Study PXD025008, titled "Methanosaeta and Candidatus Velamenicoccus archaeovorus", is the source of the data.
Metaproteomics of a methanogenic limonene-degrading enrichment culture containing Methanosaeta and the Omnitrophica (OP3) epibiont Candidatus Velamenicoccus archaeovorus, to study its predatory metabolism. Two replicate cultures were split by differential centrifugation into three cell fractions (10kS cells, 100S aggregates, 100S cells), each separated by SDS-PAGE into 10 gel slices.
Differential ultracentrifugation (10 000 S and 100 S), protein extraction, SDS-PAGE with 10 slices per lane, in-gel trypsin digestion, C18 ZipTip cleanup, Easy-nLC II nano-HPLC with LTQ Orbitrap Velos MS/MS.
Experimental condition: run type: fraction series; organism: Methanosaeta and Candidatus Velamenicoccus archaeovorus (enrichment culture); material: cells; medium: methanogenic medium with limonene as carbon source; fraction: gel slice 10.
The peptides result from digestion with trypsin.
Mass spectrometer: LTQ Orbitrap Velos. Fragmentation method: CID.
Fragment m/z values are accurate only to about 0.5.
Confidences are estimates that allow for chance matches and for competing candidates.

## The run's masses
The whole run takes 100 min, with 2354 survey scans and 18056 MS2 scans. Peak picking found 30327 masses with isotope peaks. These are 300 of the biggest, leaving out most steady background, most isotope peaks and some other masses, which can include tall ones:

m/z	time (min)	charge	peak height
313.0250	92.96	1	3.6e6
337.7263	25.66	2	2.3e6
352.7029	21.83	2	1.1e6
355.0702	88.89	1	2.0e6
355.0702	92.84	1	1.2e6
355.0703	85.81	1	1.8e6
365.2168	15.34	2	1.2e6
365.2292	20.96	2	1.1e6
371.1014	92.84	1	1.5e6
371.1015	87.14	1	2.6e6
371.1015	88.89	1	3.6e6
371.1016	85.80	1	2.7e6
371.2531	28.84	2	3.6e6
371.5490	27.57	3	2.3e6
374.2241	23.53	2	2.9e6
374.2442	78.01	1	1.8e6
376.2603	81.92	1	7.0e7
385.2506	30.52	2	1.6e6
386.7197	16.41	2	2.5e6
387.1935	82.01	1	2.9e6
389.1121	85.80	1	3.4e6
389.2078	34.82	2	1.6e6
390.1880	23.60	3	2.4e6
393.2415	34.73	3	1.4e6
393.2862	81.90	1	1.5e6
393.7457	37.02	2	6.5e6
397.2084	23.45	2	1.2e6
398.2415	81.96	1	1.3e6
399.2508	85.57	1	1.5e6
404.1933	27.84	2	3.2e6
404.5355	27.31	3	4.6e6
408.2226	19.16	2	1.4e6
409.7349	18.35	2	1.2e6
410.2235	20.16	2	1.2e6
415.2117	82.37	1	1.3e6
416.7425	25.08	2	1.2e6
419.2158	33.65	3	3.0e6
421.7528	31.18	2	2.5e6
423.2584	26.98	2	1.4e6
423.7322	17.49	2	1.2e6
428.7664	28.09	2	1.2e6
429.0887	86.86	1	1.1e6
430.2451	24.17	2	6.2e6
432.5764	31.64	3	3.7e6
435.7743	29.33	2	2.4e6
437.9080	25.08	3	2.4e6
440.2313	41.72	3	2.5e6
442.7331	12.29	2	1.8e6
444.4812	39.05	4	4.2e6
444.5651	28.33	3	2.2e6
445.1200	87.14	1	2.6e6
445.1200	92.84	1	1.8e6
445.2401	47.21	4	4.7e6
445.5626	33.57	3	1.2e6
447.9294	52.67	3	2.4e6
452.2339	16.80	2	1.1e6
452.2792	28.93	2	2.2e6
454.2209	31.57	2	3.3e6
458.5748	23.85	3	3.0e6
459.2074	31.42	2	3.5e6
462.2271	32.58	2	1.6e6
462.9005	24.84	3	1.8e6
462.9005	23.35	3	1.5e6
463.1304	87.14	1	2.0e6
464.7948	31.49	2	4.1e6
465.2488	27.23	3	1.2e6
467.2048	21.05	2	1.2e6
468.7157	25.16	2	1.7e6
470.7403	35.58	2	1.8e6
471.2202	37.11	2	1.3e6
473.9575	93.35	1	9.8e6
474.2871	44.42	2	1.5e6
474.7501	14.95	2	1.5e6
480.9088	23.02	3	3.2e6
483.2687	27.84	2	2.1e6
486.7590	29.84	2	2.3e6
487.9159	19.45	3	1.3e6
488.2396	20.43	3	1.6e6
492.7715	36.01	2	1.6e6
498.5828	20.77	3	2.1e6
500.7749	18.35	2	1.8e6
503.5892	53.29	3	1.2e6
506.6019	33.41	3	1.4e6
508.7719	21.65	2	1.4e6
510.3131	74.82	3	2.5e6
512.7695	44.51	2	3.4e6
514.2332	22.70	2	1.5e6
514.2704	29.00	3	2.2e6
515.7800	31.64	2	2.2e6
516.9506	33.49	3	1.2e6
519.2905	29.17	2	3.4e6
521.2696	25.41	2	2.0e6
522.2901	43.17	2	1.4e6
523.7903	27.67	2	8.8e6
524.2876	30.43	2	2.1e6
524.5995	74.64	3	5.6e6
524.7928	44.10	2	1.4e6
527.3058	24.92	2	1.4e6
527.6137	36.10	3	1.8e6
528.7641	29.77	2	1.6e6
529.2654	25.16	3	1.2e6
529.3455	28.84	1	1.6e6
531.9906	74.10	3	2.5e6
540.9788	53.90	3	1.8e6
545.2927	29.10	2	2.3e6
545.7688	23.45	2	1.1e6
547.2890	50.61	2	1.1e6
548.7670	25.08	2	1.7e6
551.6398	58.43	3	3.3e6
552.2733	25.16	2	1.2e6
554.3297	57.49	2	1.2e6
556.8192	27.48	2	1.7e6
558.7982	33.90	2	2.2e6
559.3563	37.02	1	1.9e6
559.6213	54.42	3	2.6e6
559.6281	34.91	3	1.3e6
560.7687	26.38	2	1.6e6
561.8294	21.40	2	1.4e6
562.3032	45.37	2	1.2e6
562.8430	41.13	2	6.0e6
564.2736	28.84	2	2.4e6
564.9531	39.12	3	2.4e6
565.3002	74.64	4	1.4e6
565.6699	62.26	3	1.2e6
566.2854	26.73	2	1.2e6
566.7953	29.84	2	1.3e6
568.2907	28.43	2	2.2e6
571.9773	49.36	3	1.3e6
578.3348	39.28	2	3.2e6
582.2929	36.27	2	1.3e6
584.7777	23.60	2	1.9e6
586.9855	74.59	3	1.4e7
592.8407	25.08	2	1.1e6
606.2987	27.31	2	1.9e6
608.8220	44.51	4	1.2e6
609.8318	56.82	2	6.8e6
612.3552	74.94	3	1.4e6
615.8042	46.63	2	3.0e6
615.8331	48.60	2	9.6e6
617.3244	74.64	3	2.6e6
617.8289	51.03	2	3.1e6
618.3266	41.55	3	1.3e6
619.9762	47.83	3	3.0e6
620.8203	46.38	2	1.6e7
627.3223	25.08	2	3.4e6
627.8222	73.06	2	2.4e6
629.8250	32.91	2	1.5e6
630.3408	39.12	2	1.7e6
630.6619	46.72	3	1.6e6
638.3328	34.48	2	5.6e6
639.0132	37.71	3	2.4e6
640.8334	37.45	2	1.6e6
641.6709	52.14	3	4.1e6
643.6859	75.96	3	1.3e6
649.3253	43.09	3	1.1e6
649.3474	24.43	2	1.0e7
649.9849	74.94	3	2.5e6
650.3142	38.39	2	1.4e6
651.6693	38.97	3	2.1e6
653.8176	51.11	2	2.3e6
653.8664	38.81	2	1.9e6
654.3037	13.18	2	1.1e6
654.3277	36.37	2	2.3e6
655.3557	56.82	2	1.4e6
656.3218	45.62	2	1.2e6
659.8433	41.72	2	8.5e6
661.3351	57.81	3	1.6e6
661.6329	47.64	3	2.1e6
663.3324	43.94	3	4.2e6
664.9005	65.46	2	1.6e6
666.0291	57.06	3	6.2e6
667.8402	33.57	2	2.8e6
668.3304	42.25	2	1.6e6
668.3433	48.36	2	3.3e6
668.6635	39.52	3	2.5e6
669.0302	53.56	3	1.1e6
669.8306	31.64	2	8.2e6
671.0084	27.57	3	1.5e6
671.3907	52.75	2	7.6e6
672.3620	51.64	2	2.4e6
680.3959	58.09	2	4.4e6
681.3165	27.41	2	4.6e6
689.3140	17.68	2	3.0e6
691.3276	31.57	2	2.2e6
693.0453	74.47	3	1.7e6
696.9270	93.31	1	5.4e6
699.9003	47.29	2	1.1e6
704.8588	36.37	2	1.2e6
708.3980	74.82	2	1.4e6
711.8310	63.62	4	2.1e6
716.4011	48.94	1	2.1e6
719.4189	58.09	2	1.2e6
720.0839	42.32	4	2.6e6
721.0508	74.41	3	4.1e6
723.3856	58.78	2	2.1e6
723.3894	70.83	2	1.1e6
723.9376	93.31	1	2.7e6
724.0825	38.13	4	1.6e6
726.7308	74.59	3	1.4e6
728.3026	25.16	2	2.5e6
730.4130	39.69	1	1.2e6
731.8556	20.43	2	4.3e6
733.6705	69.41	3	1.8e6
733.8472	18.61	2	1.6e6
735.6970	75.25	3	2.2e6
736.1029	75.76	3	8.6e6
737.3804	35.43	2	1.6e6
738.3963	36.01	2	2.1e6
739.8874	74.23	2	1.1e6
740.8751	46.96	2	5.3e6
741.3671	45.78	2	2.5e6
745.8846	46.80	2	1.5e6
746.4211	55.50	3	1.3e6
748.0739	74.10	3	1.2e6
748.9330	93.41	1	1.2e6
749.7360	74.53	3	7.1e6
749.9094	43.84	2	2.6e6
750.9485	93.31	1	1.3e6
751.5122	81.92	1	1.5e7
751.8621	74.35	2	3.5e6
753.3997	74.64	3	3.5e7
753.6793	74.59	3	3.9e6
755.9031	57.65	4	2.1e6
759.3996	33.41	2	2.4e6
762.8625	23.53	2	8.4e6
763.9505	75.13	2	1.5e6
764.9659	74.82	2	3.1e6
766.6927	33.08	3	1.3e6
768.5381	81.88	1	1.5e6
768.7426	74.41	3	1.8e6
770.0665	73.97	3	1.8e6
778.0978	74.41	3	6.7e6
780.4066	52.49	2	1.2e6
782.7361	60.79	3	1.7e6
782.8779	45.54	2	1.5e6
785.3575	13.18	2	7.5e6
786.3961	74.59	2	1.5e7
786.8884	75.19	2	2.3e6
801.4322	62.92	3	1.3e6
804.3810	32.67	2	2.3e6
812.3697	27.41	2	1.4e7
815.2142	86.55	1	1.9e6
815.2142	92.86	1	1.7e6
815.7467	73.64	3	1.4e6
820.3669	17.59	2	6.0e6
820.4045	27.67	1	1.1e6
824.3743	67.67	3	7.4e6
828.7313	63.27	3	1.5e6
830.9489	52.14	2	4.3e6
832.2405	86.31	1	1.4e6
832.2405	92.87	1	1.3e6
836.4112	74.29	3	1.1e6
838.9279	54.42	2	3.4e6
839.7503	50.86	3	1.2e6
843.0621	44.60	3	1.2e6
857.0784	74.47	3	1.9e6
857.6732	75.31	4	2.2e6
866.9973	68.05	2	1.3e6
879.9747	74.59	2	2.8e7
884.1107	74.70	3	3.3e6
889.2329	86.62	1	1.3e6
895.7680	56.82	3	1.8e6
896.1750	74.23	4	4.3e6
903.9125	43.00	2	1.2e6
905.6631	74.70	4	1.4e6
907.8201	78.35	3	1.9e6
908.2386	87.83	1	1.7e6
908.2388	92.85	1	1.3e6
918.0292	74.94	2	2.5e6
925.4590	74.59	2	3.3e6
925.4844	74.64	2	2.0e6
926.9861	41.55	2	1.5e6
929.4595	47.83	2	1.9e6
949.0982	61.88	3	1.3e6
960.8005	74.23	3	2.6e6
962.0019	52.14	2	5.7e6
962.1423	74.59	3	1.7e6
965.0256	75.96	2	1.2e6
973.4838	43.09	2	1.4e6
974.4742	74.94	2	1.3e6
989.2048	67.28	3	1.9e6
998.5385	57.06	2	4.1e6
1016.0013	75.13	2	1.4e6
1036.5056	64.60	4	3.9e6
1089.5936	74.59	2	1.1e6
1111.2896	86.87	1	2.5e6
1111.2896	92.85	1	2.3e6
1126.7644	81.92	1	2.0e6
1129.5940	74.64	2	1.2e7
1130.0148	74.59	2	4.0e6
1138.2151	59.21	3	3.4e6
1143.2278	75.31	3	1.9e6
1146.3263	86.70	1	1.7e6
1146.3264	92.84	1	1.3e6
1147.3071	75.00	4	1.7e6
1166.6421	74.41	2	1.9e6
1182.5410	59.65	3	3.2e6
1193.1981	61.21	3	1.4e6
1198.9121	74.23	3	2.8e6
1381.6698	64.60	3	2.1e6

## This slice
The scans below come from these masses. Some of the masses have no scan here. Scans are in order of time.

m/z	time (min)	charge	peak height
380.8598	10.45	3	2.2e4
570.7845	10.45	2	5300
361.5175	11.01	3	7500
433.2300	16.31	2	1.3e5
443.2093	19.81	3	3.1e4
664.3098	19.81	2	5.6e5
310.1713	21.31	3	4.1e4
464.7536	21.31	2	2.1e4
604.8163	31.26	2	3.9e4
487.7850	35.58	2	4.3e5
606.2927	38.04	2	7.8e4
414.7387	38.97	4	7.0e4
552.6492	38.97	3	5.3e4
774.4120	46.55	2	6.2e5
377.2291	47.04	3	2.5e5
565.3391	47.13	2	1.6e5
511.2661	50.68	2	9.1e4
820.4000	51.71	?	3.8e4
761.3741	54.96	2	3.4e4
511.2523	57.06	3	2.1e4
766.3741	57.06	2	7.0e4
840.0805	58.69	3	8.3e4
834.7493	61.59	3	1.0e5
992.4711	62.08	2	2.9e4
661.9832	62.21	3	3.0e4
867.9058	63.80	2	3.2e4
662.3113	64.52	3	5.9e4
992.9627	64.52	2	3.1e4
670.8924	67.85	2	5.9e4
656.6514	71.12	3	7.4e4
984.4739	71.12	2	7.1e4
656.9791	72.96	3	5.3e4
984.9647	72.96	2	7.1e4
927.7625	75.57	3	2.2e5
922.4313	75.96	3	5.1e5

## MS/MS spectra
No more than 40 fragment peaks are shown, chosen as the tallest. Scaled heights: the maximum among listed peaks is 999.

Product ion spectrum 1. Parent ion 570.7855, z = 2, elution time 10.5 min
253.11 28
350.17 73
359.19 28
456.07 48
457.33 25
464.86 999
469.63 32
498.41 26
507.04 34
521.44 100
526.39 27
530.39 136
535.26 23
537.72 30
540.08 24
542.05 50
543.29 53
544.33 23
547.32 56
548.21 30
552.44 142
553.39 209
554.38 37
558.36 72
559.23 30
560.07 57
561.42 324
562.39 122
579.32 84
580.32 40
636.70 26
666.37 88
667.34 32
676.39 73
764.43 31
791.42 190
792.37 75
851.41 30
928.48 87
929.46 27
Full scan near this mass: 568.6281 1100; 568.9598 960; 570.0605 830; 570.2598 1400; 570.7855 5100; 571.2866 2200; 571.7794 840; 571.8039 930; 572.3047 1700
Peak labels: y3 +PSR 359.19, y5 +ST 547.32, y6 +E 676.39, y7 +D 791.42, y8 +H 928.48, y8++ 464.86, y9++ +I 521.44, b3 +VIH 350.17, y5-NH3 530.39, b7-H2O 764.43, prec-H2O++ 561.42, y7 13C 792.37, y8 13C 929.46
Candidate peptides:
1. VIHDESTPSR, probability 99%

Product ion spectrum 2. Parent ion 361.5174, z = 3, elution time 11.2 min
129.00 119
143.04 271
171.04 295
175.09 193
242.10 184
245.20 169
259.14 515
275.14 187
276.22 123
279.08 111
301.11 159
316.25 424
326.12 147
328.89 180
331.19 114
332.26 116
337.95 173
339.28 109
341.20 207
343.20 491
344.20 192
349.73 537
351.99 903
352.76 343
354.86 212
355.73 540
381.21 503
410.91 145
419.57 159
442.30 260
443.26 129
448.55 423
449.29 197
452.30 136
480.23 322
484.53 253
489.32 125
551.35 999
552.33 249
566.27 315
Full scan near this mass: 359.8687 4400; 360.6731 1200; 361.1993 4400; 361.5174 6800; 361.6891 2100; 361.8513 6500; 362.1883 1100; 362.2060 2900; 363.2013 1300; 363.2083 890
Peak labels: y3 +YKA 381.21, y4 +A 452.30, y5 +N 566.27, b2 +HH 275.14, b4++ +LE 259.14, b5++ +N 316.25, b6++ +A 351.99, prec-H2O+++ 355.73
Candidate peptides:
1. HHLENAYKA, probability 65%
2. other, probability 35%

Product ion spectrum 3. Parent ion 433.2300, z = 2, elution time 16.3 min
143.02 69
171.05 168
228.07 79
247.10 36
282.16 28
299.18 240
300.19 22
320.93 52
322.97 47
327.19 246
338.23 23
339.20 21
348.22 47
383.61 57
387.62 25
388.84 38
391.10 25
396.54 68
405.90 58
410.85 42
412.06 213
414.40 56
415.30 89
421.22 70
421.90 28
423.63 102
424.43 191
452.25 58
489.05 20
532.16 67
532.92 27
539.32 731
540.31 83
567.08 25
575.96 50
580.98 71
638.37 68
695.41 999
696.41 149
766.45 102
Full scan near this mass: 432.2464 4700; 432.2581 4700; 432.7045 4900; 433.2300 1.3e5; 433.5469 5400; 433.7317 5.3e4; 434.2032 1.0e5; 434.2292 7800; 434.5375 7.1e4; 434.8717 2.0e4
Peak labels: y2 +YR 338.23, y3 +N 452.25, y4 +S 539.32, y5 +V 638.37, y6 +G 695.41, y6++ 348.22, y7 +A 766.45, b2 +VA 171.05, b3 +G 228.07, b4 +V 327.19, b5 +S 414.40, a4 299.18, prec-H2O++ 424.43, y4 13C 540.31, y6 13C 696.41
Candidate peptides:
1. VAGVSNYR, probability 99%

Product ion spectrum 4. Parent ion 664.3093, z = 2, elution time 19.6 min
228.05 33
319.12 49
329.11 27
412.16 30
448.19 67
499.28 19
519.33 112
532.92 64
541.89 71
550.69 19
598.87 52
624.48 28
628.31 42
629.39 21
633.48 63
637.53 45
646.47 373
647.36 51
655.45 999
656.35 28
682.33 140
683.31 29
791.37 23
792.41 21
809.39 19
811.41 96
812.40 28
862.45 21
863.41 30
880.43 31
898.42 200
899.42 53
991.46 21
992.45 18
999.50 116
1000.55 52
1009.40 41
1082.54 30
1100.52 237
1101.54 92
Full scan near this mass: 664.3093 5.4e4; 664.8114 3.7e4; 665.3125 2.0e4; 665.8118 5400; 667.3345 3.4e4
Peak labels: y3 +GSR 319.12, y4 +E 448.19, y5 +A 519.33, y6 +Y 682.33, y7 +E 811.41, y8 +S 898.42, y9 +T 999.50, y10 +T 1100.52, b2 +IN 228.05, b3 +T 329.11, b6 +TSE 646.47, b7 +Y 809.39, b9 +AE 1009.40, y10-H2O 1082.54, b4-H2O 412.16, b5-H2O 499.28, b6-H2O 628.31, b7-H2O 791.37, b8-H2O 862.45, b8-NH3 863.41, b9-H2O 991.46, prec-H2O++ 655.45, b6 13C 647.36, y6 13C 683.31, y7 13C 812.40, y8 13C 899.42, y9 13C 1000.55, y10 13C 1101.54
Candidate peptides:
1. INTTSEYAEGSR, probability 99%

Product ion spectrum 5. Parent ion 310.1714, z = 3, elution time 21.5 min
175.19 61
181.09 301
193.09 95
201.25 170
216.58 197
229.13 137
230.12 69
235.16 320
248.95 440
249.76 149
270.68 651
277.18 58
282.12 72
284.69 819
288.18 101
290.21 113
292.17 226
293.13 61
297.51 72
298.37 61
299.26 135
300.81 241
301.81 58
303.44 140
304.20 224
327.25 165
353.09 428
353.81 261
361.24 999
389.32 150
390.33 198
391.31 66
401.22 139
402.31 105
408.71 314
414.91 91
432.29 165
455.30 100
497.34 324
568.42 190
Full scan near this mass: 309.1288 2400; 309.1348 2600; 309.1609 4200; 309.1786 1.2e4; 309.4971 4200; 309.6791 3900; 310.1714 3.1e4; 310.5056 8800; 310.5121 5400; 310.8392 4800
Peak labels: y1 +R 175.19, y2 +E 304.20, y3 +G 361.24, y4 +A 432.29, y4++ 216.58, y5++ +F 290.21, b4 497.34, b4++ 248.95, b5 +A 568.42, b5++ 284.69
Candidate peptides:
1. VHIFAGER, probability 99%

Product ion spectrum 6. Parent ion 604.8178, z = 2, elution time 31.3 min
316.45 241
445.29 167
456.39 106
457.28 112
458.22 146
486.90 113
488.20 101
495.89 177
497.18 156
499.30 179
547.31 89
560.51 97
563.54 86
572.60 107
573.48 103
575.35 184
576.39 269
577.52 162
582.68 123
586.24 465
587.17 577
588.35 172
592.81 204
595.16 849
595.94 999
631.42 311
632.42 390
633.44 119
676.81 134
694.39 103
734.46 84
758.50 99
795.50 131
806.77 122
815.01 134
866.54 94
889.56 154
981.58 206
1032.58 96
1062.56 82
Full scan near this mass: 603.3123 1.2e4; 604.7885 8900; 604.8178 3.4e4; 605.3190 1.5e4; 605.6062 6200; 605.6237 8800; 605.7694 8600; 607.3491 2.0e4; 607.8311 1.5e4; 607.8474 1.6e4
Peak labels: nothing assigned
Candidate peptides: unidentified

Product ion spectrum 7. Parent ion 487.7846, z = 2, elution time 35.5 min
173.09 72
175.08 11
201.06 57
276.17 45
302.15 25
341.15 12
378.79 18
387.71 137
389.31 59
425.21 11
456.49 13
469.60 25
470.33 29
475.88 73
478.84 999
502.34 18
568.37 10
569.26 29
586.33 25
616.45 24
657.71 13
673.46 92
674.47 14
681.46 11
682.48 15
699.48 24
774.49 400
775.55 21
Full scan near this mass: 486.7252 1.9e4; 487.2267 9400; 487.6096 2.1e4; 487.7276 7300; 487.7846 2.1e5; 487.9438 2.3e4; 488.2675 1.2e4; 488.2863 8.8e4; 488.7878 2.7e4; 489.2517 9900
Peak labels: y2 +TR 276.17, y3 +L 389.31, y5 +NI 616.45, y6 +G 673.46, y7 +T 774.49, y7++ 387.71, b2 +SL 201.06, b3 +T 302.15, b6 +GNI 586.33, b7 +L 699.48, b6-H2O 568.37, b6-NH3 569.26, b7-H2O 681.46, a2 173.09, prec-H2O++ 478.84, y6 13C 674.47, y7 13C 775.55
Candidate peptides:
1. SLTGNILTR, probability 99%

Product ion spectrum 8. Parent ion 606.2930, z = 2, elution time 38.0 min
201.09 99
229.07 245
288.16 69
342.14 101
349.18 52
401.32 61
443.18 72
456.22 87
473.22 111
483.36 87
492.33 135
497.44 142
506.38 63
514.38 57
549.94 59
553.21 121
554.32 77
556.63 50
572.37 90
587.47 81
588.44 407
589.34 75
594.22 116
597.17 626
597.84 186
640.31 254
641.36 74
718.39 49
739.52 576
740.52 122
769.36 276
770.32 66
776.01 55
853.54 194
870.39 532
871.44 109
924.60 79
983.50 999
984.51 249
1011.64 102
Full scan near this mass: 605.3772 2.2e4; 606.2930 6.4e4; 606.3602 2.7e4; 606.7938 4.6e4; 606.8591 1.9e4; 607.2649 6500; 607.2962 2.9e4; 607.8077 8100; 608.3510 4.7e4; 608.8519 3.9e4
Peak labels: y3 +SDK 349.18, y5 +GF 553.21, y6 +S 640.31, y7 +E 769.36, y8 +T 870.39, y9 +L 983.50, y9++ 492.33, y10++ +E 556.63, b2 +VE 229.07, b3 +L 342.14, b4 +T 443.18, b5 +E 572.37, y9-H2O++ 483.36, a2 201.09, prec-H2O++ 597.17, y7 13C 770.32, y8 13C 871.44, y9 13C 984.51
Candidate peptides:
1. VELTESGFSDK, probability 99%

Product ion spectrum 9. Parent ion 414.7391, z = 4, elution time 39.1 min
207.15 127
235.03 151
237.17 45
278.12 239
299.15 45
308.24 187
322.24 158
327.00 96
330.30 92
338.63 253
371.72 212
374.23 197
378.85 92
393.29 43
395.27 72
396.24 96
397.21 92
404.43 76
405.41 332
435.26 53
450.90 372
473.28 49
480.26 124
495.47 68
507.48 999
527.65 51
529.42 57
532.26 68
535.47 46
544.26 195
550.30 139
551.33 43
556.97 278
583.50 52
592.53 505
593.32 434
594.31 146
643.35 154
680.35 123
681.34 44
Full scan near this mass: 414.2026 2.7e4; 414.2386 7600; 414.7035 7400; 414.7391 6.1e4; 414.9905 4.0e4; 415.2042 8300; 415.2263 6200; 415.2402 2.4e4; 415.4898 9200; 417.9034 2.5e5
Peak labels: y4 374.23, y5 +V 473.28, y5++ 237.17, y8++ +KIA 393.29, y9++ +D 450.90, y10++ +I 507.48, y15+++ 495.47, b7 643.35, b7++ 322.24, b8++ +I 378.85, b12++ 592.53, y3-H2O 299.15, b12-H2O++ 583.50, b11+++ or y11+++ 371.72, y6 or b6 544.26, b11++ or y11++ 556.97
Candidate peptides:
1. GDKGGEVIDKIAVGGIK, probability 99%

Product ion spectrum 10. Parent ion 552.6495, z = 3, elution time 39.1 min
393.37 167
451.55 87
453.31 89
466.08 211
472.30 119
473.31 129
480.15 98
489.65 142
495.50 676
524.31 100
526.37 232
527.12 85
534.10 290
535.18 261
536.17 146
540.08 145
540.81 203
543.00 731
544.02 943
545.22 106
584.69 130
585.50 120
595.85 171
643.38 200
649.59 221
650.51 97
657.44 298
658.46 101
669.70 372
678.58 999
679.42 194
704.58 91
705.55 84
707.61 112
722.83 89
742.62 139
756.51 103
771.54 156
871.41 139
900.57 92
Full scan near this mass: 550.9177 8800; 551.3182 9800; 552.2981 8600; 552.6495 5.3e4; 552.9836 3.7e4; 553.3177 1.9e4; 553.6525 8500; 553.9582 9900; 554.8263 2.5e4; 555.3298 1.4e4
The same neutral mass as scan 9, in a different charge state and at about the same time. Recurring here: scan 9's b7, y5, y8++ and y15+++.
Peak labels: y5 473.31, y7 +IA 657.44, y8++ +K 393.37, y9 +D 900.57, y14++ 678.58, y15++ +K 742.62, y15+++ 495.50, b7 643.38, b9 +ID 871.41, y6-H2O 526.37, y7 13C 658.46
Candidate peptides:
1. GDKGGEVIDKIAVGGIK, probability 99%

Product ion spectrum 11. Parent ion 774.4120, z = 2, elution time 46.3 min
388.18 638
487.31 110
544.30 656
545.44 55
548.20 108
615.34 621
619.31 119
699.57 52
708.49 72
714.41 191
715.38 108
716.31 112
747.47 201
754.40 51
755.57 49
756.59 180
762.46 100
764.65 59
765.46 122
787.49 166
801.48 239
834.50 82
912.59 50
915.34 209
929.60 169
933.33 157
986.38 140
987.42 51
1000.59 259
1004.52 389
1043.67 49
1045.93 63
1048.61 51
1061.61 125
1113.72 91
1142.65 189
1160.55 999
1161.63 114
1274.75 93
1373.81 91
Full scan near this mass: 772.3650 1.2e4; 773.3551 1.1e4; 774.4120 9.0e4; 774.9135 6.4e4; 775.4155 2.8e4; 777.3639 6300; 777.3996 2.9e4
Peak labels: y7 929.60, y8 +A 1000.59, y10 +AA 1142.65, b5 548.20, b6 +A 619.31, b12 1373.81, y7-NH3 912.59, b3-H2O 388.18, b7-H2O 714.41, b9-NH3 986.38, prec-H2O++ 765.46, b7-H2O 13C 715.38, b9-NH3 13C 987.42
Candidate peptides:
1. FEEAAALRDEIKR, probability 70%
2. other, probability 30%

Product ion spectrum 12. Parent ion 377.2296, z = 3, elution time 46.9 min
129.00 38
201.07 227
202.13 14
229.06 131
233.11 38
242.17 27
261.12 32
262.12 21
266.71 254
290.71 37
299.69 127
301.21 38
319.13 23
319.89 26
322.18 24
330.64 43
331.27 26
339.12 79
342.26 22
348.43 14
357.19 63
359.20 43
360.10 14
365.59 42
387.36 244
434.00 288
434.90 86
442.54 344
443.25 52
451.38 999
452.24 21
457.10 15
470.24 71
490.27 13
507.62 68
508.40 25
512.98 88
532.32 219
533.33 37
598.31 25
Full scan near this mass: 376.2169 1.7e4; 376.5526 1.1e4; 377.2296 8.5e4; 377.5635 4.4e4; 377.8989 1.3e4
Peak labels: y2 +FR 322.18, y4 +PI 532.32, y4++ 266.71, y5++ +K 330.64, y6++ +I 387.36, y7++ +Q 451.38, b2 +DL 229.06, b3 +Q 357.19, b4 +I 470.24, b5 +K 598.31, b5++ 299.69, a2 201.07, y4 13C 533.33
Candidate peptides:
1. DLQIKPIFR, probability 99%

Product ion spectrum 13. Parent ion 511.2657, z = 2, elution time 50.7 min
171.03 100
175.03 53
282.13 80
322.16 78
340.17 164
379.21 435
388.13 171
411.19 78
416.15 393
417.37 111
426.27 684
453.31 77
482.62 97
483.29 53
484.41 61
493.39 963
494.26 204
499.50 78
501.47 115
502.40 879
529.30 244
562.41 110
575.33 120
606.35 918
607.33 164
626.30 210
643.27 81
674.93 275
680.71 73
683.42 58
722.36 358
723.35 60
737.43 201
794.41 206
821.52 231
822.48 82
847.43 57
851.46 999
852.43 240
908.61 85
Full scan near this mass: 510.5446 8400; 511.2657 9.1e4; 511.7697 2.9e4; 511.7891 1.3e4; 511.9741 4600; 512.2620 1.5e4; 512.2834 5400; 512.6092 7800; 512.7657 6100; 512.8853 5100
Peak labels: y1 +R 175.03, y2 +F 322.16, y3 +G 379.21, y4 +N 493.39, y5 +L 606.35, y6 +M 737.43, y7 +G 794.41, y8 +G 851.46, y8++ 426.27, b2 +GL 171.03, b5 +GGM 416.15, b6 +L 529.30, b7 +N 643.27, b9 +GF 847.43, b7-NH3 626.30, b8-NH3 683.42, prec-H2O++ 502.40, y4 13C 494.26, y5 13C 607.33, y8 13C 852.43
Candidate peptides:
1. GLGGMLNGFR, probability 99%

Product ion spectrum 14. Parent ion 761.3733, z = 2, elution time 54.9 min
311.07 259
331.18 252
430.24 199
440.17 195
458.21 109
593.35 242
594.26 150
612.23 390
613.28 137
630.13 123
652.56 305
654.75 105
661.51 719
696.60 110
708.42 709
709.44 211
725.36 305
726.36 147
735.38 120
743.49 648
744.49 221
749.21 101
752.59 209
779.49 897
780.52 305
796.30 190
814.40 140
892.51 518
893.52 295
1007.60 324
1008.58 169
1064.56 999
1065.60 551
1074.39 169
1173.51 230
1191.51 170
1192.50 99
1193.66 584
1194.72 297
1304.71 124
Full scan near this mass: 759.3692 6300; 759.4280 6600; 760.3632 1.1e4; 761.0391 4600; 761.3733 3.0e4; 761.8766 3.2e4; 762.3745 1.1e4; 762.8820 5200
Peak labels: y3 +LAK 331.18, y5 +YV 593.35, y6 +D 708.42, y7 +A 779.49, y8 +L 892.51, y9 +D 1007.60, y10 +G 1064.56, y11 +E 1193.66, y12++ +Q 661.51, b4 458.21, b6 +GD 630.13, b8 +LA 814.40, b11 +DYV 1191.51, b12 +L 1304.71, b3-H2O 311.07, b4-H2O 440.17, b6-H2O 612.23, b7-H2O 725.36, b8-H2O 796.30, b10-H2O 1074.39, b11-H2O 1173.51, y4 or a4 430.24, prec-H2O++ 752.59, y6 13C 709.44, b7-H2O 13C 726.36, y7 13C 780.52, y8 13C 893.52, y9 13C 1008.58, y10 13C 1065.60, b11 13C 1192.50, y11 13C 1194.72
Candidate peptides:
1. EAQEGDLADYVLAK, probability 99%

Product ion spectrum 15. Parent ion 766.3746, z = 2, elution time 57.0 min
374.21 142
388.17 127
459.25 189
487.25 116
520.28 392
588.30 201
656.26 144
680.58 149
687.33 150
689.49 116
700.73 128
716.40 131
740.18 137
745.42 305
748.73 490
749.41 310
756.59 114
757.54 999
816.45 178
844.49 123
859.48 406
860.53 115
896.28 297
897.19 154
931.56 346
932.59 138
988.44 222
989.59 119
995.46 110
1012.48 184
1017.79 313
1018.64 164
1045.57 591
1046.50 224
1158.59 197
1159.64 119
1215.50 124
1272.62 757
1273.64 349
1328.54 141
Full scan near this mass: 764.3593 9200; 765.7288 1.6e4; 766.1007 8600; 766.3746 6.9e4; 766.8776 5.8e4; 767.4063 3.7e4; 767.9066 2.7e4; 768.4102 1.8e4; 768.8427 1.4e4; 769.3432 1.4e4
Peak labels: y4 388.17, y5 +A 459.25, y6 +E 588.30, y7 +V 687.33, y8 +E 816.45, y9 +D 931.56, y10 +N 1045.57, y11 +L 1158.59, y12 +N 1272.62, b3 +MQN 374.21, b4 +L 487.25, b6 +ND 716.40, b11 1215.50, b12 +L 1328.54, prec-H2O++ 757.54, y9 13C 932.59, y10 13C 1046.50, y11 13C 1159.64, y12 13C 1273.64
Candidate peptides:
1. MQNLNDEVEAALGK, probability 99%

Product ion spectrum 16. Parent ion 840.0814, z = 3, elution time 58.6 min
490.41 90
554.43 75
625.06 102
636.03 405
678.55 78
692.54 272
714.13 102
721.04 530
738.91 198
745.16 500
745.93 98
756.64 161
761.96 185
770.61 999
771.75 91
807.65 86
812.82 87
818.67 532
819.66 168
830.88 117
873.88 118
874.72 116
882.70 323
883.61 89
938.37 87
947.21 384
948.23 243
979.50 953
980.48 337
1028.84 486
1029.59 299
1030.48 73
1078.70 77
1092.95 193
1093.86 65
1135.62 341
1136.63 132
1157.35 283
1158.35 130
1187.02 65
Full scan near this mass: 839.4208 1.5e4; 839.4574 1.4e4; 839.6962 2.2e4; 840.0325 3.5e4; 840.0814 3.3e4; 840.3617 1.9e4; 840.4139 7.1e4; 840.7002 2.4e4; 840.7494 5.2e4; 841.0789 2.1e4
Peak labels: y8 882.70, y9 +P 979.50, y9++ 490.41, y10 +V 1078.70, y11 +G 1135.62, y12++ +I 625.06, b9++ 554.43, b10++ +Y 636.03, b11++ +I 692.54, b12++ +G 721.04, b13++ +V 770.61, b14++ +P 818.67, b21++ 1187.02, y6-H2O 678.55, y8 13C 883.61, y9 13C 980.48, y11 13C 1136.63
Candidate peptides:
1. M[Oxidation]HPEQQIINYIGVPSVDEYAAK, probability 90%

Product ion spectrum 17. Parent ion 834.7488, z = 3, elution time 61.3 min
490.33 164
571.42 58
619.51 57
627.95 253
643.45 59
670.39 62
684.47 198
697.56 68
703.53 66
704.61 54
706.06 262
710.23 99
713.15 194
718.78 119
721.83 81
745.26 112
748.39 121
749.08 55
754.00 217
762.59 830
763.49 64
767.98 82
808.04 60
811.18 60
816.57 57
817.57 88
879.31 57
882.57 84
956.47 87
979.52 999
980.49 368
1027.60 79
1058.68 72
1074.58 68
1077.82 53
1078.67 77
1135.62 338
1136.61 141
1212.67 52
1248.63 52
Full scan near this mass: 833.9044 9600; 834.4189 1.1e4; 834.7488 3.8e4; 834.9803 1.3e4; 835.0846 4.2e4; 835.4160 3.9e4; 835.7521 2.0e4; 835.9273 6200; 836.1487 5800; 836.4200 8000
Against scan 16, this peptide measures about 16.00 Da lighter. Recurring here: scan 16's y8, y9, y9++, y10 and y11. Moved by the same mass, divided by the ion's charge: that scan's b10++ to 627.95, b11++ to 684.47, b12++ to 713.15, b13++ to 762.59.
Peak labels: y8 882.57, y9 +P 979.52, y9++ 490.33, y10 +V 1078.67, y11 +G 1135.62, y12 +I 1248.63, b10++ 627.95, b11++ +I 684.47, b12++ +G 713.15, b13++ +V 762.59, y13-H2O++ 697.56, b9-NH3 1074.58, y9 13C 980.49, y11 13C 1136.61
Candidate peptides:
1. MHPEQQIINYIGVPSVDEYAAK, probability 90%

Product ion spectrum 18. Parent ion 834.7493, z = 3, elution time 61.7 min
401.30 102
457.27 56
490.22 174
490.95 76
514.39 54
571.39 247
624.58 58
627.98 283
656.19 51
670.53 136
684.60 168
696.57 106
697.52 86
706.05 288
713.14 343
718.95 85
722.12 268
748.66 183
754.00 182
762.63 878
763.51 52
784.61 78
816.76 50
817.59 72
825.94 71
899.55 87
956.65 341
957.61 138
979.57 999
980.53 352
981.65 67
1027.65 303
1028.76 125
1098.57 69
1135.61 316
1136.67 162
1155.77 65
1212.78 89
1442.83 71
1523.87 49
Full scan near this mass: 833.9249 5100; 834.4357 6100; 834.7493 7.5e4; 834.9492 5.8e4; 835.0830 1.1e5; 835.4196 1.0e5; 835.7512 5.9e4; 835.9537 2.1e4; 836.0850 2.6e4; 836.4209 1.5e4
Same precursor as scan 17 and at about the same time. The peaks in common include that scan's b10++, b11++, b12++, b13++, y9, y9++ and y11.
Peak labels: y6 696.57, y9 +PSV 979.57, y9++ 490.22, y11 +GV 1135.61, b10++ 627.98, b11++ +I 684.60, b12++ +G 713.14, b13 +V 1523.87, b13++ 762.63, b19-H2O++ 1098.57, y9 13C 980.53, y11 13C 1136.67
Candidate peptides:
1. MHPEQQIINYIGVPSVDEYAAK, probability 90%

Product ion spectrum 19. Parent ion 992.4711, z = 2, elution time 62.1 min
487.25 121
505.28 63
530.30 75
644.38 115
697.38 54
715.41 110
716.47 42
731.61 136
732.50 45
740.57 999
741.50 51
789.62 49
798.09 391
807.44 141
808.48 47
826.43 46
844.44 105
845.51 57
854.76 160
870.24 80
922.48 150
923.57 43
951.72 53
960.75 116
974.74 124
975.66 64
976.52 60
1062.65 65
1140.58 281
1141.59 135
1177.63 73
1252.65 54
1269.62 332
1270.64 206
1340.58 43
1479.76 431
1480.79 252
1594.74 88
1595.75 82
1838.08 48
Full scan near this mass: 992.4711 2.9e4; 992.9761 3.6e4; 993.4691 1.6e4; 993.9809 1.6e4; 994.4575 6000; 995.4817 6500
Peak labels: y5 530.30, y6 +N 644.38, y7 +Y 807.44, y8 +D 922.48, y10 +M[Oxidation]A 1140.58, y11 +E 1269.62, y13 +PI 1479.76, y13++ 740.57, y14 +D 1594.74, y14++ 798.09, y15++ +L 854.76, b4 505.28, b6 +PI 715.41, b7 +E 844.44, b9 +M[Oxidation]A 1062.65, b10 +D 1177.63, b11 +Y 1340.58, y11-NH3 1252.65, y13-H2O++ 731.61, b4-H2O 487.25, b6-H2O 697.38, b7-H2O 826.43, b6 13C 716.47, y7 13C 808.48, b7 13C 845.51, y8 13C 923.57, y10 13C 1141.59, y11 13C 1270.64, y13 13C 1480.79, y14 13C 1595.75
Candidate peptides:
1. EFLDPIEM[Oxidation]ADYNGNLVK, probability 99%

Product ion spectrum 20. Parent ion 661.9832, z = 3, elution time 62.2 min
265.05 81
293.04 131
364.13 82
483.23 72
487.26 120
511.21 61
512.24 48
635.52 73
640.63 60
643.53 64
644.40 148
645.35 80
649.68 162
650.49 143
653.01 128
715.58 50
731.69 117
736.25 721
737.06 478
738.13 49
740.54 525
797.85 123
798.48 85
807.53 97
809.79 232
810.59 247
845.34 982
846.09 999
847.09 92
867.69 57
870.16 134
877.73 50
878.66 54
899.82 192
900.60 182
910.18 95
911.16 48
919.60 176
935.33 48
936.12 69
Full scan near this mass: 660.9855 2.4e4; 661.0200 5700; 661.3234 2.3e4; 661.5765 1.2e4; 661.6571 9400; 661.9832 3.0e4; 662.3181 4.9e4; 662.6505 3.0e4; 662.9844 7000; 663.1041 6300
The same neutral mass as scan 19, in a different charge state and at about the same time. Recurring here: scan 19's b6, y6, y7, y13++ and y14++.
Peak labels: y6 644.40, y7 +Y 807.53, y11++ 635.52, y13++ +PI 740.54, y14++ +D 797.85, b6 715.58, b15++ 870.16, b4-H2O or b8-H2O++ 487.26, y6 13C 645.35
Candidate peptides:
1. EFLDPIEM[Oxidation]ADYNGNLVK, probability 90%

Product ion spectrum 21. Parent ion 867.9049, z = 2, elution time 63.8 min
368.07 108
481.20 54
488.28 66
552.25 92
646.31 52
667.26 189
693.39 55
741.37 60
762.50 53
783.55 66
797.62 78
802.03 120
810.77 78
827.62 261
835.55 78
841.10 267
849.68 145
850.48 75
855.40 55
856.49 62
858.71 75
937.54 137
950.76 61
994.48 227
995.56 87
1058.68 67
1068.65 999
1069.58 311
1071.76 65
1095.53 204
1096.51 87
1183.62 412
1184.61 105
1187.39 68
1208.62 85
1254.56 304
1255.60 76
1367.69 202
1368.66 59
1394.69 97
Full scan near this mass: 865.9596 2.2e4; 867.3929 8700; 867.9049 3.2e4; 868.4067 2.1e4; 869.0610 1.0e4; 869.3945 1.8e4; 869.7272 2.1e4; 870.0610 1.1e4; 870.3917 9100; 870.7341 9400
Peak labels: y5 693.39, y6 +Y 856.49, y8 +PD 1068.65, y9 +D 1183.62, y10 +A 1254.56, y11 +L 1367.69, b3 +M[Oxidation]GY 368.07, b4 +L 481.20, b5 +A 552.25, b6 +D 667.26, b10-H2O 1187.39, y8 13C 1069.58, y9 13C 1184.61, y10 13C 1255.60, y11 13C 1368.66
Candidate peptides:
1. M[Oxidation]GYLADPDYYLEIR, probability 90%

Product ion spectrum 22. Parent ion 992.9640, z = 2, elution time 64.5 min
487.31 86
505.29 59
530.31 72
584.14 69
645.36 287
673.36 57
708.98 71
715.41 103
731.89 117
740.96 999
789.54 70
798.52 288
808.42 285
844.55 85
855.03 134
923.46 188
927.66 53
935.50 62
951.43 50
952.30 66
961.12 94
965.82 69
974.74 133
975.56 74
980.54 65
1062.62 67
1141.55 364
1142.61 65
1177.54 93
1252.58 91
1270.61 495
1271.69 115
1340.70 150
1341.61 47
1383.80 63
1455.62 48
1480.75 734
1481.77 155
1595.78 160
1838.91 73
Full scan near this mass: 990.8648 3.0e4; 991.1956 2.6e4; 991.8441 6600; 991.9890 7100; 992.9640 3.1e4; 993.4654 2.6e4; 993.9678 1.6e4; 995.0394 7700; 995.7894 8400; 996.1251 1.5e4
Relative to scan 19, this peptide measures about 0.99 Da heavier. Shared peaks include that scan's b7, b9, b10, b11, y5, y13++, y14++ and y15++.
Peak labels: y5 530.31, y6 +N[Deamidated] 645.36, y7 +Y 808.42, y8 +D 923.46, y10 +M[Oxidation]A 1141.55, y11 +E 1270.61, y12 +I 1383.80, y13 +P 1480.75, y13++ 740.96, y14 +D 1595.78, y14++ 798.52, y15++ +L 855.03, b4 505.29, b6 +PI 715.41, b7 +E 844.55, b9 +M[Oxidation]A 1062.62, b10 +D 1177.54, b11 +Y 1340.70, b12 +N[Deamidated] 1455.62, y11-H2O 1252.58, y13-H2O++ 731.89, y14-H2O++ 789.54, b4-H2O 487.31, y10 13C 1142.61, y11 13C 1271.69, b11 13C 1341.61, y13 13C 1481.77
Candidate peptides:
1. EFLDPIEM[Oxidation]ADYN[Deamidated]GNLVK, probability 98%

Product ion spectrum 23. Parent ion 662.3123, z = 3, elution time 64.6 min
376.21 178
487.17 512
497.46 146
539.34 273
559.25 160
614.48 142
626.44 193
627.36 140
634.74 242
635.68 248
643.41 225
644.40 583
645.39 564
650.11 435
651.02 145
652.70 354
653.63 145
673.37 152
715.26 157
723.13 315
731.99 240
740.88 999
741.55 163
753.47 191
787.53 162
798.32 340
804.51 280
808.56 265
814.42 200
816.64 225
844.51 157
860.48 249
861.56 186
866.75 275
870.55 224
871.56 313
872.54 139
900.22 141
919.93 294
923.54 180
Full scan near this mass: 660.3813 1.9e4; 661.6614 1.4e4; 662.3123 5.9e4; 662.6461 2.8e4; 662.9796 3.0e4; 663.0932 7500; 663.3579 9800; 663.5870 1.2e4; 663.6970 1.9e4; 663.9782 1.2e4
Same neutral mass as scan 22, at another charge and at about the same time. Shared peaks include scan 22's b6, b7, y7, y8, y13++ and y14++.
Peak labels: y7 808.56, y8 +D 923.54, y11++ +EM[Oxidation]A 635.68, y13++ +PI 740.88, y14++ +D 798.32, b6 715.26, b7 +E 844.51, b15++ 870.55, b8-H2O++ or b4-H2O 487.17
Candidate peptides:
1. EFLDPIEM[Oxidation]ADYN[Deamidated]GNLVK, probability 85%
2. EFLDPIEM[Oxidation]ADYNGN[Deamidated]LVK, probability 15%
The peaks do not settle the modification site.

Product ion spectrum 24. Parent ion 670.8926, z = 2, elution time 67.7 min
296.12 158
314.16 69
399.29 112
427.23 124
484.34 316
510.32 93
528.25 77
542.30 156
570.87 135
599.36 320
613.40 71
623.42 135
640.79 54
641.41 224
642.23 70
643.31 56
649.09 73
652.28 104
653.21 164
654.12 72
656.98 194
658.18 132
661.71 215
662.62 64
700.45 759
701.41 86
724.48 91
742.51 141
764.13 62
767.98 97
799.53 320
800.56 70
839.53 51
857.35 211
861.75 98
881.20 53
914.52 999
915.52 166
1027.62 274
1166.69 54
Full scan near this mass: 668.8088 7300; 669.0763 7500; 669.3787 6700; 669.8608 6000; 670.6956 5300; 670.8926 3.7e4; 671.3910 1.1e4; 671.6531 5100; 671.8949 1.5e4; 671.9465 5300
Peak labels: y4 484.34, y5 +D 599.36, y6 +T 700.45, y7 +V 799.53, y8 +D 914.52, y9 +I 1027.62, y10++ +L 570.87, b3 +LSL 314.16, b4 +I 427.23, b5 +D 542.30, b6 +V 641.41, b7 +T 742.51, b8 +D 857.35, b11 +PVL 1166.69, b3-H2O 296.12, b6-H2O 623.42, b7-H2O 724.48, b8-H2O 839.53, a4 399.29, a6 613.40, b6 13C 642.23, y6 13C 701.41, y7 13C 800.56, y8 13C 915.52
Candidate peptides:
1. LSLIDVTDPVLR, probability 99%

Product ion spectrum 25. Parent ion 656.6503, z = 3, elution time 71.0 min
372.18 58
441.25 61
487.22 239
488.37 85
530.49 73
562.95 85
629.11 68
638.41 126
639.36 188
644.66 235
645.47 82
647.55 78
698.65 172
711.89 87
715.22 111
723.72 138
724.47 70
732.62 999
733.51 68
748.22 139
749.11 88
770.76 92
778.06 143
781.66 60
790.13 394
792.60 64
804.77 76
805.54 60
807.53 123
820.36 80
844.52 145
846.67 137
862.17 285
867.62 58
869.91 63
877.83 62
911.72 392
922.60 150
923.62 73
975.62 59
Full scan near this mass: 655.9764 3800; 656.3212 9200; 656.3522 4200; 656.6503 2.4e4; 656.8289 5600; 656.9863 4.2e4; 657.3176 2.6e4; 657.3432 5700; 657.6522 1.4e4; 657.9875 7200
Compared with scan 19, the neutral mass is about 16.00 Da lighter. Shared peaks include scan 19's b7, y5, y7 and y8. Moved by the same mass, divided by the ion's charge: scan 19's y13++ to 732.62, y14++ to 790.13, y15++ to 846.67.
Peak labels: y5 530.49, y7 +YN 807.53, y8 +D 922.60, y10++ +MA 562.95, y13++ +PIE 732.62, y14++ +D 790.13, y15++ +L 846.67, b7 844.52, b15++ 862.17, b16++ +V 911.72, b4-H2O 487.22, y8 13C 923.62
Candidate peptides:
1. EFLDPIEMADYNGNLVK, probability 99%

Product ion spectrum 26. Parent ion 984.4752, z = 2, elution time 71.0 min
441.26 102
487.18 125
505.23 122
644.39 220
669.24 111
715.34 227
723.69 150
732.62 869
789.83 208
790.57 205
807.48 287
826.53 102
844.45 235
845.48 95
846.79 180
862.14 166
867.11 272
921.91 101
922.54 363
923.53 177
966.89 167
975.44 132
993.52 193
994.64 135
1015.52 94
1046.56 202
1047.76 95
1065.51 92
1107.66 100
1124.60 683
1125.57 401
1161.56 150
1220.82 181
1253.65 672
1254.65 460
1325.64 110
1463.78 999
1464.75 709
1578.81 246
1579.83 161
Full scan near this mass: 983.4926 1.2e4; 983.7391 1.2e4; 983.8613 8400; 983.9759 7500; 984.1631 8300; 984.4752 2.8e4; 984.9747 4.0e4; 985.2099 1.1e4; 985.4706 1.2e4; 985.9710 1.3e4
The same neutral mass as scan 25, at another charge and at about the same time. Shared peaks include that scan's b7, y7, y8, y13++, y14++ and y15++.
Peak labels: y6 644.39, y7 +Y 807.48, y8 +D 922.54, y9 +A 993.52, y10 +M 1124.60, y11 +E 1253.65, y13 +PI 1463.78, y13++ 732.62, y14 +D 1578.81, y14++ 789.83, y15++ +L 846.79, b4 505.23, b6 +PI 715.34, b7 +E 844.45, b9 +MA 1046.56, b10 +D 1161.56, y10-NH3 1107.66, b4-H2O 487.18, b7-H2O 826.53, b7 13C 845.48, y8 13C 923.53, y9 13C 994.64, y10 13C 1125.57, y11 13C 1254.65, y13 13C 1464.75, y14 13C 1579.83
Candidate peptides:
1. EFLDPIEMADYNGNLVK, probability 99%

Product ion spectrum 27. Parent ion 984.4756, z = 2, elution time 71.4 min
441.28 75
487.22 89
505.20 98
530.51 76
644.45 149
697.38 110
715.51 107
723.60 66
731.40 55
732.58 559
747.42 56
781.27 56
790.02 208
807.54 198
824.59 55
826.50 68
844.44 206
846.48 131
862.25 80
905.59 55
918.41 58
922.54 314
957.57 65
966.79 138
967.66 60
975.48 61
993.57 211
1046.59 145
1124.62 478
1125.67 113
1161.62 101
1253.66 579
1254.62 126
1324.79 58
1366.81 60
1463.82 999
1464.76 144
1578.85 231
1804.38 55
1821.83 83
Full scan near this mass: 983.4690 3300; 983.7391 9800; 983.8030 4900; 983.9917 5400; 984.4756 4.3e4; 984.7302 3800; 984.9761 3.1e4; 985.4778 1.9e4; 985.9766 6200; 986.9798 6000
Same precursor as scan 26 and at about the same time. Shared peaks include that scan's y9, y10, y11, y13, y13++, y14, y14++ and y15++.
Peak labels: y5 530.51, y6 +N 644.45, y7 +Y 807.54, y8 +D 922.54, y9 +A 993.57, y10 +M 1124.62, y11 +E 1253.66, y12 +I 1366.81, y13 +P 1463.82, y13++ 732.58, y14 +D 1578.85, y14++ 790.02, y15++ +L 846.48, b4 505.20, b6 +PI 715.51, b7 +E 844.44, b9 +MA 1046.59, b10 +D 1161.62, b11 +Y 1324.79, b16 1821.83, y8-NH3 905.59, y13-H2O++ 723.60, b4-H2O 487.22, b6-H2O 697.38, b7-H2O 826.50, b8-H2O 957.57, y10 13C 1125.67, y11 13C 1254.62, y13 13C 1464.76
Candidate peptides:
1. EFLDPIEMADYNGNLVK, probability 99%

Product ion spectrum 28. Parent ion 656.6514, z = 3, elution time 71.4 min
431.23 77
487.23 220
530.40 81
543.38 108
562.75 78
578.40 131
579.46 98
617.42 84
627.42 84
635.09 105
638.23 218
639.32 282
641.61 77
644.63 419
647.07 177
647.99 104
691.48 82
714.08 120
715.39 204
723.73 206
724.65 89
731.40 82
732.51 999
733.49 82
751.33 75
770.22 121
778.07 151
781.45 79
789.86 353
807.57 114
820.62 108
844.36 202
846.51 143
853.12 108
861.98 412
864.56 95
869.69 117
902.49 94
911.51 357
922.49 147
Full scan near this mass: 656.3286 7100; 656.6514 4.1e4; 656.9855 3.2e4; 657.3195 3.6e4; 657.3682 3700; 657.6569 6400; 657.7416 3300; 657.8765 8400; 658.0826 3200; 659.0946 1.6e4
The same precursor as scan 25 and at about the same time. The peaks in common include scan 25's b16++, y5, y7, y8, y10++, y13++, y14++ and y15++.
Peak labels: y5 530.40, y6 +N 644.63, y7 +Y 807.57, y8 +D 922.49, y10++ +MA 562.75, y13++ +PIE 732.51, y14++ +D 789.86, y15++ +L 846.51, b6 715.39, b7 +E 844.36, b15++ 861.98, b16++ +V 911.51, b4-H2O 487.23, b15-H2O++ 853.12, y11++ or y6-NH3 627.42
Candidate peptides:
1. EFLDPIEMADYNGNLVK, probability 99%

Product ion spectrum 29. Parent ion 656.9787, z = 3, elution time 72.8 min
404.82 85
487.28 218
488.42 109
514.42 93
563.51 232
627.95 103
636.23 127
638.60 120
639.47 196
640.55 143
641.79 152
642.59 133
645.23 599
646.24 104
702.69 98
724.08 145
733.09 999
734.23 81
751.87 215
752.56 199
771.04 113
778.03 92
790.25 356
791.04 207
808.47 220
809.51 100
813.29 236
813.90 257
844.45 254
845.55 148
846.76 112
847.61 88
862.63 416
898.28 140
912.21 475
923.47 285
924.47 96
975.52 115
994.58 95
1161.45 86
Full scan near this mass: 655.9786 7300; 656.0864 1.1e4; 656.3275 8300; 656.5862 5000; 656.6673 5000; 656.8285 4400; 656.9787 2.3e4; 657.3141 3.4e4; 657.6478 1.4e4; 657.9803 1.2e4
Against scan 27, this peptide measures about 0.98 Da heavier. The peaks in common include scan 27's b7, b10 and y14++.
Peak labels: y6 645.23, y7 +Y 808.47, y7++ 404.82, y8 +D 923.47, y9 +A 994.58, y10++ +M 563.51, y11++ +E 627.95, y13++ +PI 733.09, y14++ +D 790.25, b7 844.45, b8 +M 975.52, b10 +AD 1161.45, b15++ 862.63, b16++ +V 912.21, y13-H2O++ 724.08, b4-H2O 487.28, y6 13C 646.24, y7 13C 809.51, b7 13C 845.55, y8 13C 924.47
Candidate peptides:
1. EFLDPIEMADYN[Deamidated]GNLVK, probability 80%
2. EFLDPIEMADYNGN[Deamidated]LVK, probability 15%
The peaks do not settle the modification site.

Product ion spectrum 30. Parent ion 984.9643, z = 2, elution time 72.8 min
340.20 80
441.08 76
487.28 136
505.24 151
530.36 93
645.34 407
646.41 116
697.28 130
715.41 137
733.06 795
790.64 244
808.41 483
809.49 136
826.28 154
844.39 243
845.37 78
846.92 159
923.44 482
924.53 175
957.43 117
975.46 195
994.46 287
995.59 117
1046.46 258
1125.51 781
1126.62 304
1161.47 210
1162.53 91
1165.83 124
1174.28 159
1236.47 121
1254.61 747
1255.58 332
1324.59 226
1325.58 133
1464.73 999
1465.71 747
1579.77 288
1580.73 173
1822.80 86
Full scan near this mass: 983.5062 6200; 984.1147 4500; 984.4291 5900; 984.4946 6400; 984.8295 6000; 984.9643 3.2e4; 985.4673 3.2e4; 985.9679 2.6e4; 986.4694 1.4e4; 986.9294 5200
Relative to scan 27, the neutral mass is about 0.98 Da heavier. Shared peaks include that scan's b6, b7, b9, b10, b11, y5, y13++ and y15++.
Peak labels: y5 530.36, y6 +N[Deamidated] 645.34, y7 +Y 808.41, y8 +D 923.44, y9 +A 994.46, y10 +M 1125.51, y11 +E 1254.61, y13 +PI 1464.73, y13++ 733.06, y14 +D 1579.77, y14++ 790.64, y15++ +L 846.92, b4 505.24, b6 +PI 715.41, b7 +E 844.39, b8 +M 975.46, b9 +A 1046.46, b10 +D 1161.47, b11 +Y 1324.59, b16 1822.80, y11-H2O 1236.47, b4-H2O 487.28, b6-H2O 697.28, b7-H2O 826.28, b8-H2O 957.43, y6 13C 646.41, y7 13C 809.49, b7 13C 845.37, y8 13C 924.53, y9 13C 995.59, y10 13C 1126.62, b10 13C 1162.53, y11 13C 1255.58, b11 13C 1325.58, y13 13C 1465.71, y14 13C 1580.73
Candidate peptides:
1. EFLDPIEMADYN[Deamidated]GNLVK, probability 90%
2. EFLDPIEMADYNGN[Deamidated]LVK, probability 5%
The peaks do not settle the modification site.

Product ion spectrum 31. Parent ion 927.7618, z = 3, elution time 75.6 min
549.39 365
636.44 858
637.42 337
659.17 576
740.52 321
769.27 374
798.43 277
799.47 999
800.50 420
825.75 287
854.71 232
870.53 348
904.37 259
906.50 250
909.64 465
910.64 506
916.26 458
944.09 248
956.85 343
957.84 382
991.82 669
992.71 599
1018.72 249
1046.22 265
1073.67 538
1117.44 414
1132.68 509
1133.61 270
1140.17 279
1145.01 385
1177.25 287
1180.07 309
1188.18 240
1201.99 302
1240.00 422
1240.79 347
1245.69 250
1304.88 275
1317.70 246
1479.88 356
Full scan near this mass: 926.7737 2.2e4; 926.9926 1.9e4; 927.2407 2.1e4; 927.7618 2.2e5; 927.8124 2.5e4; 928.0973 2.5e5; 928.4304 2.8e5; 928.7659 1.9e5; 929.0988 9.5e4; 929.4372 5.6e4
Peak labels: y4 549.39, y5 +S 636.44, y6 +Y 799.47, y7 +A 870.53, y10 +LDF 1245.69, y19++ 1046.22, y21++ +M[Oxidation]D 1177.25, b13++ 659.17, b14 +Y 1479.88, b14++ 740.52, b18++ 956.85, b20++ +AY 1073.67, b21++ +S 1117.44, b23++ +NM 1240.00, y24-H2O++ 1317.70, y13++ or b15++ 769.27, y14++ or b16++ 825.75, b11 or y9 1132.68, y5 13C 637.42, y6 13C 800.50
Candidate peptides:
1. ESIVM[Oxidation]DPTTAALAYGLDFAYSNMER, probability 90%

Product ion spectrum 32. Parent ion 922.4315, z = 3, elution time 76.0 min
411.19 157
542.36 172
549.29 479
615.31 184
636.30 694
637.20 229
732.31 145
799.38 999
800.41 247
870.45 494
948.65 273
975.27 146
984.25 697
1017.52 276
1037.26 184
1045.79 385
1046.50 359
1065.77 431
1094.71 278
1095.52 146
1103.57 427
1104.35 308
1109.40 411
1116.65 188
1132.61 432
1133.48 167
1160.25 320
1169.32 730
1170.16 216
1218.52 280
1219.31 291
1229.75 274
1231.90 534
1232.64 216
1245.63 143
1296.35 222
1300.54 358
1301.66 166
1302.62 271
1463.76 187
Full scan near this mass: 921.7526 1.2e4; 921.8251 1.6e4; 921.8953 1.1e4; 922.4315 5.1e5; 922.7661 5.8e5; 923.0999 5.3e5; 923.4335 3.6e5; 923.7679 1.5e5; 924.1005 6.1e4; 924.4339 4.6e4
Compared with scan 31, the neutral mass is about 15.99 Da lighter. Recurring here: scan 31's y4, y5, y6, y7 and y10. Moved by the same mass, divided by the ion's charge: that scan's b14 to 1463.76, b14++ to 732.31, b18++ to 948.65, b20++ to 1065.77, b21++ to 1109.40.
Peak labels: y4 549.29, y5 +S 636.30, y6 +Y 799.38, y7 +A 870.45, y8 +F 1017.52, y9 +D 1132.61, y10 +L 1245.63, y11 +G 1302.62, y20++ 1103.57, y21++ +M 1169.32, y22++ +V 1218.52, b11 1116.65, b12 +L 1229.75, b12++ 615.31, b14 +AY 1463.76, b14++ 732.31, b18++ 948.65, b19++ +A 984.25, b20++ +Y 1065.77, b21++ +S 1109.40, b23++ +NM 1231.90, b24++ +E 1296.35, y19-H2O++ 1037.26, y20-H2O++ 1094.71, y21-H2O++ 1160.25, b4-H2O 411.19, b5-H2O 542.36, b19-H2O++ 975.27, y5 13C 637.20, y6 13C 800.41, y9 13C 1133.48
Candidate peptides:
1. ESIVMDPTTAALAYGLDFAYSNMER, probability 99%

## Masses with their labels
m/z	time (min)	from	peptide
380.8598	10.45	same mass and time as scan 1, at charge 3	VIHDESTPSR
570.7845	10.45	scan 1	VIHDESTPSR
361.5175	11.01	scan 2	HHLENAYKA (uncertain)
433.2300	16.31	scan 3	VAGVSNYR
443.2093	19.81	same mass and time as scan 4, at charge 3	INTTSEYAEGSR
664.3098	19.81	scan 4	INTTSEYAEGSR
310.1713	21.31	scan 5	VHIFAGER
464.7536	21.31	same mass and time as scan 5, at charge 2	VHIFAGER
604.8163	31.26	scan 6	unknown
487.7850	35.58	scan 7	SLTGNILTR
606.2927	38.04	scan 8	VELTESGFSDK
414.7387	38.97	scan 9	GDKGGEVIDKIAVGGIK
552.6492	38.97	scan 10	GDKGGEVIDKIAVGGIK
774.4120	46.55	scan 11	FEEAAALRDEIKR (uncertain)
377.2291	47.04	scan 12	DLQIKPIFR
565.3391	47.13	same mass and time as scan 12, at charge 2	DLQIKPIFR
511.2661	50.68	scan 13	GLGGMLNGFR
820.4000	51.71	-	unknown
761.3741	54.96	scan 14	EAQEGDLADYVLAK
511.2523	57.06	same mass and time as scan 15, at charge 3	MQNLNDEVEAALGK
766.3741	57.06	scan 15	MQNLNDEVEAALGK
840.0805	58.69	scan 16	M[Oxidation]HPEQQIINYIGVPSVDEYAAK
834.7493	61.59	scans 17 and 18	MHPEQQIINYIGVPSVDEYAAK
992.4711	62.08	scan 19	EFLDPIEM[Oxidation]ADYNGNLVK
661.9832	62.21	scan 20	EFLDPIEM[Oxidation]ADYNGNLVK
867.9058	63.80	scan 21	M[Oxidation]GYLADPDYYLEIR
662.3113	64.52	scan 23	EFLDPIEM[Oxidation]ADYN[Deamidated]GNLVK (site uncertain)
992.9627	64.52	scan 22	EFLDPIEM[Oxidation]ADYN[Deamidated]GNLVK
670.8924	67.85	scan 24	LSLIDVTDPVLR
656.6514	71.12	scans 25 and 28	EFLDPIEMADYNGNLVK
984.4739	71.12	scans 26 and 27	EFLDPIEMADYNGNLVK
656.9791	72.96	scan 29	EFLDPIEMADYN[Deamidated]GNLVK (site uncertain)
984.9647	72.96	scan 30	EFLDPIEMADYN[Deamidated]GNLVK (site uncertain)
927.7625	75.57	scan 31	ESIVM[Oxidation]DPTTAALAYGLDFAYSNMER
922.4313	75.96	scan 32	ESIVMDPTTAALAYGLDFAYSNMER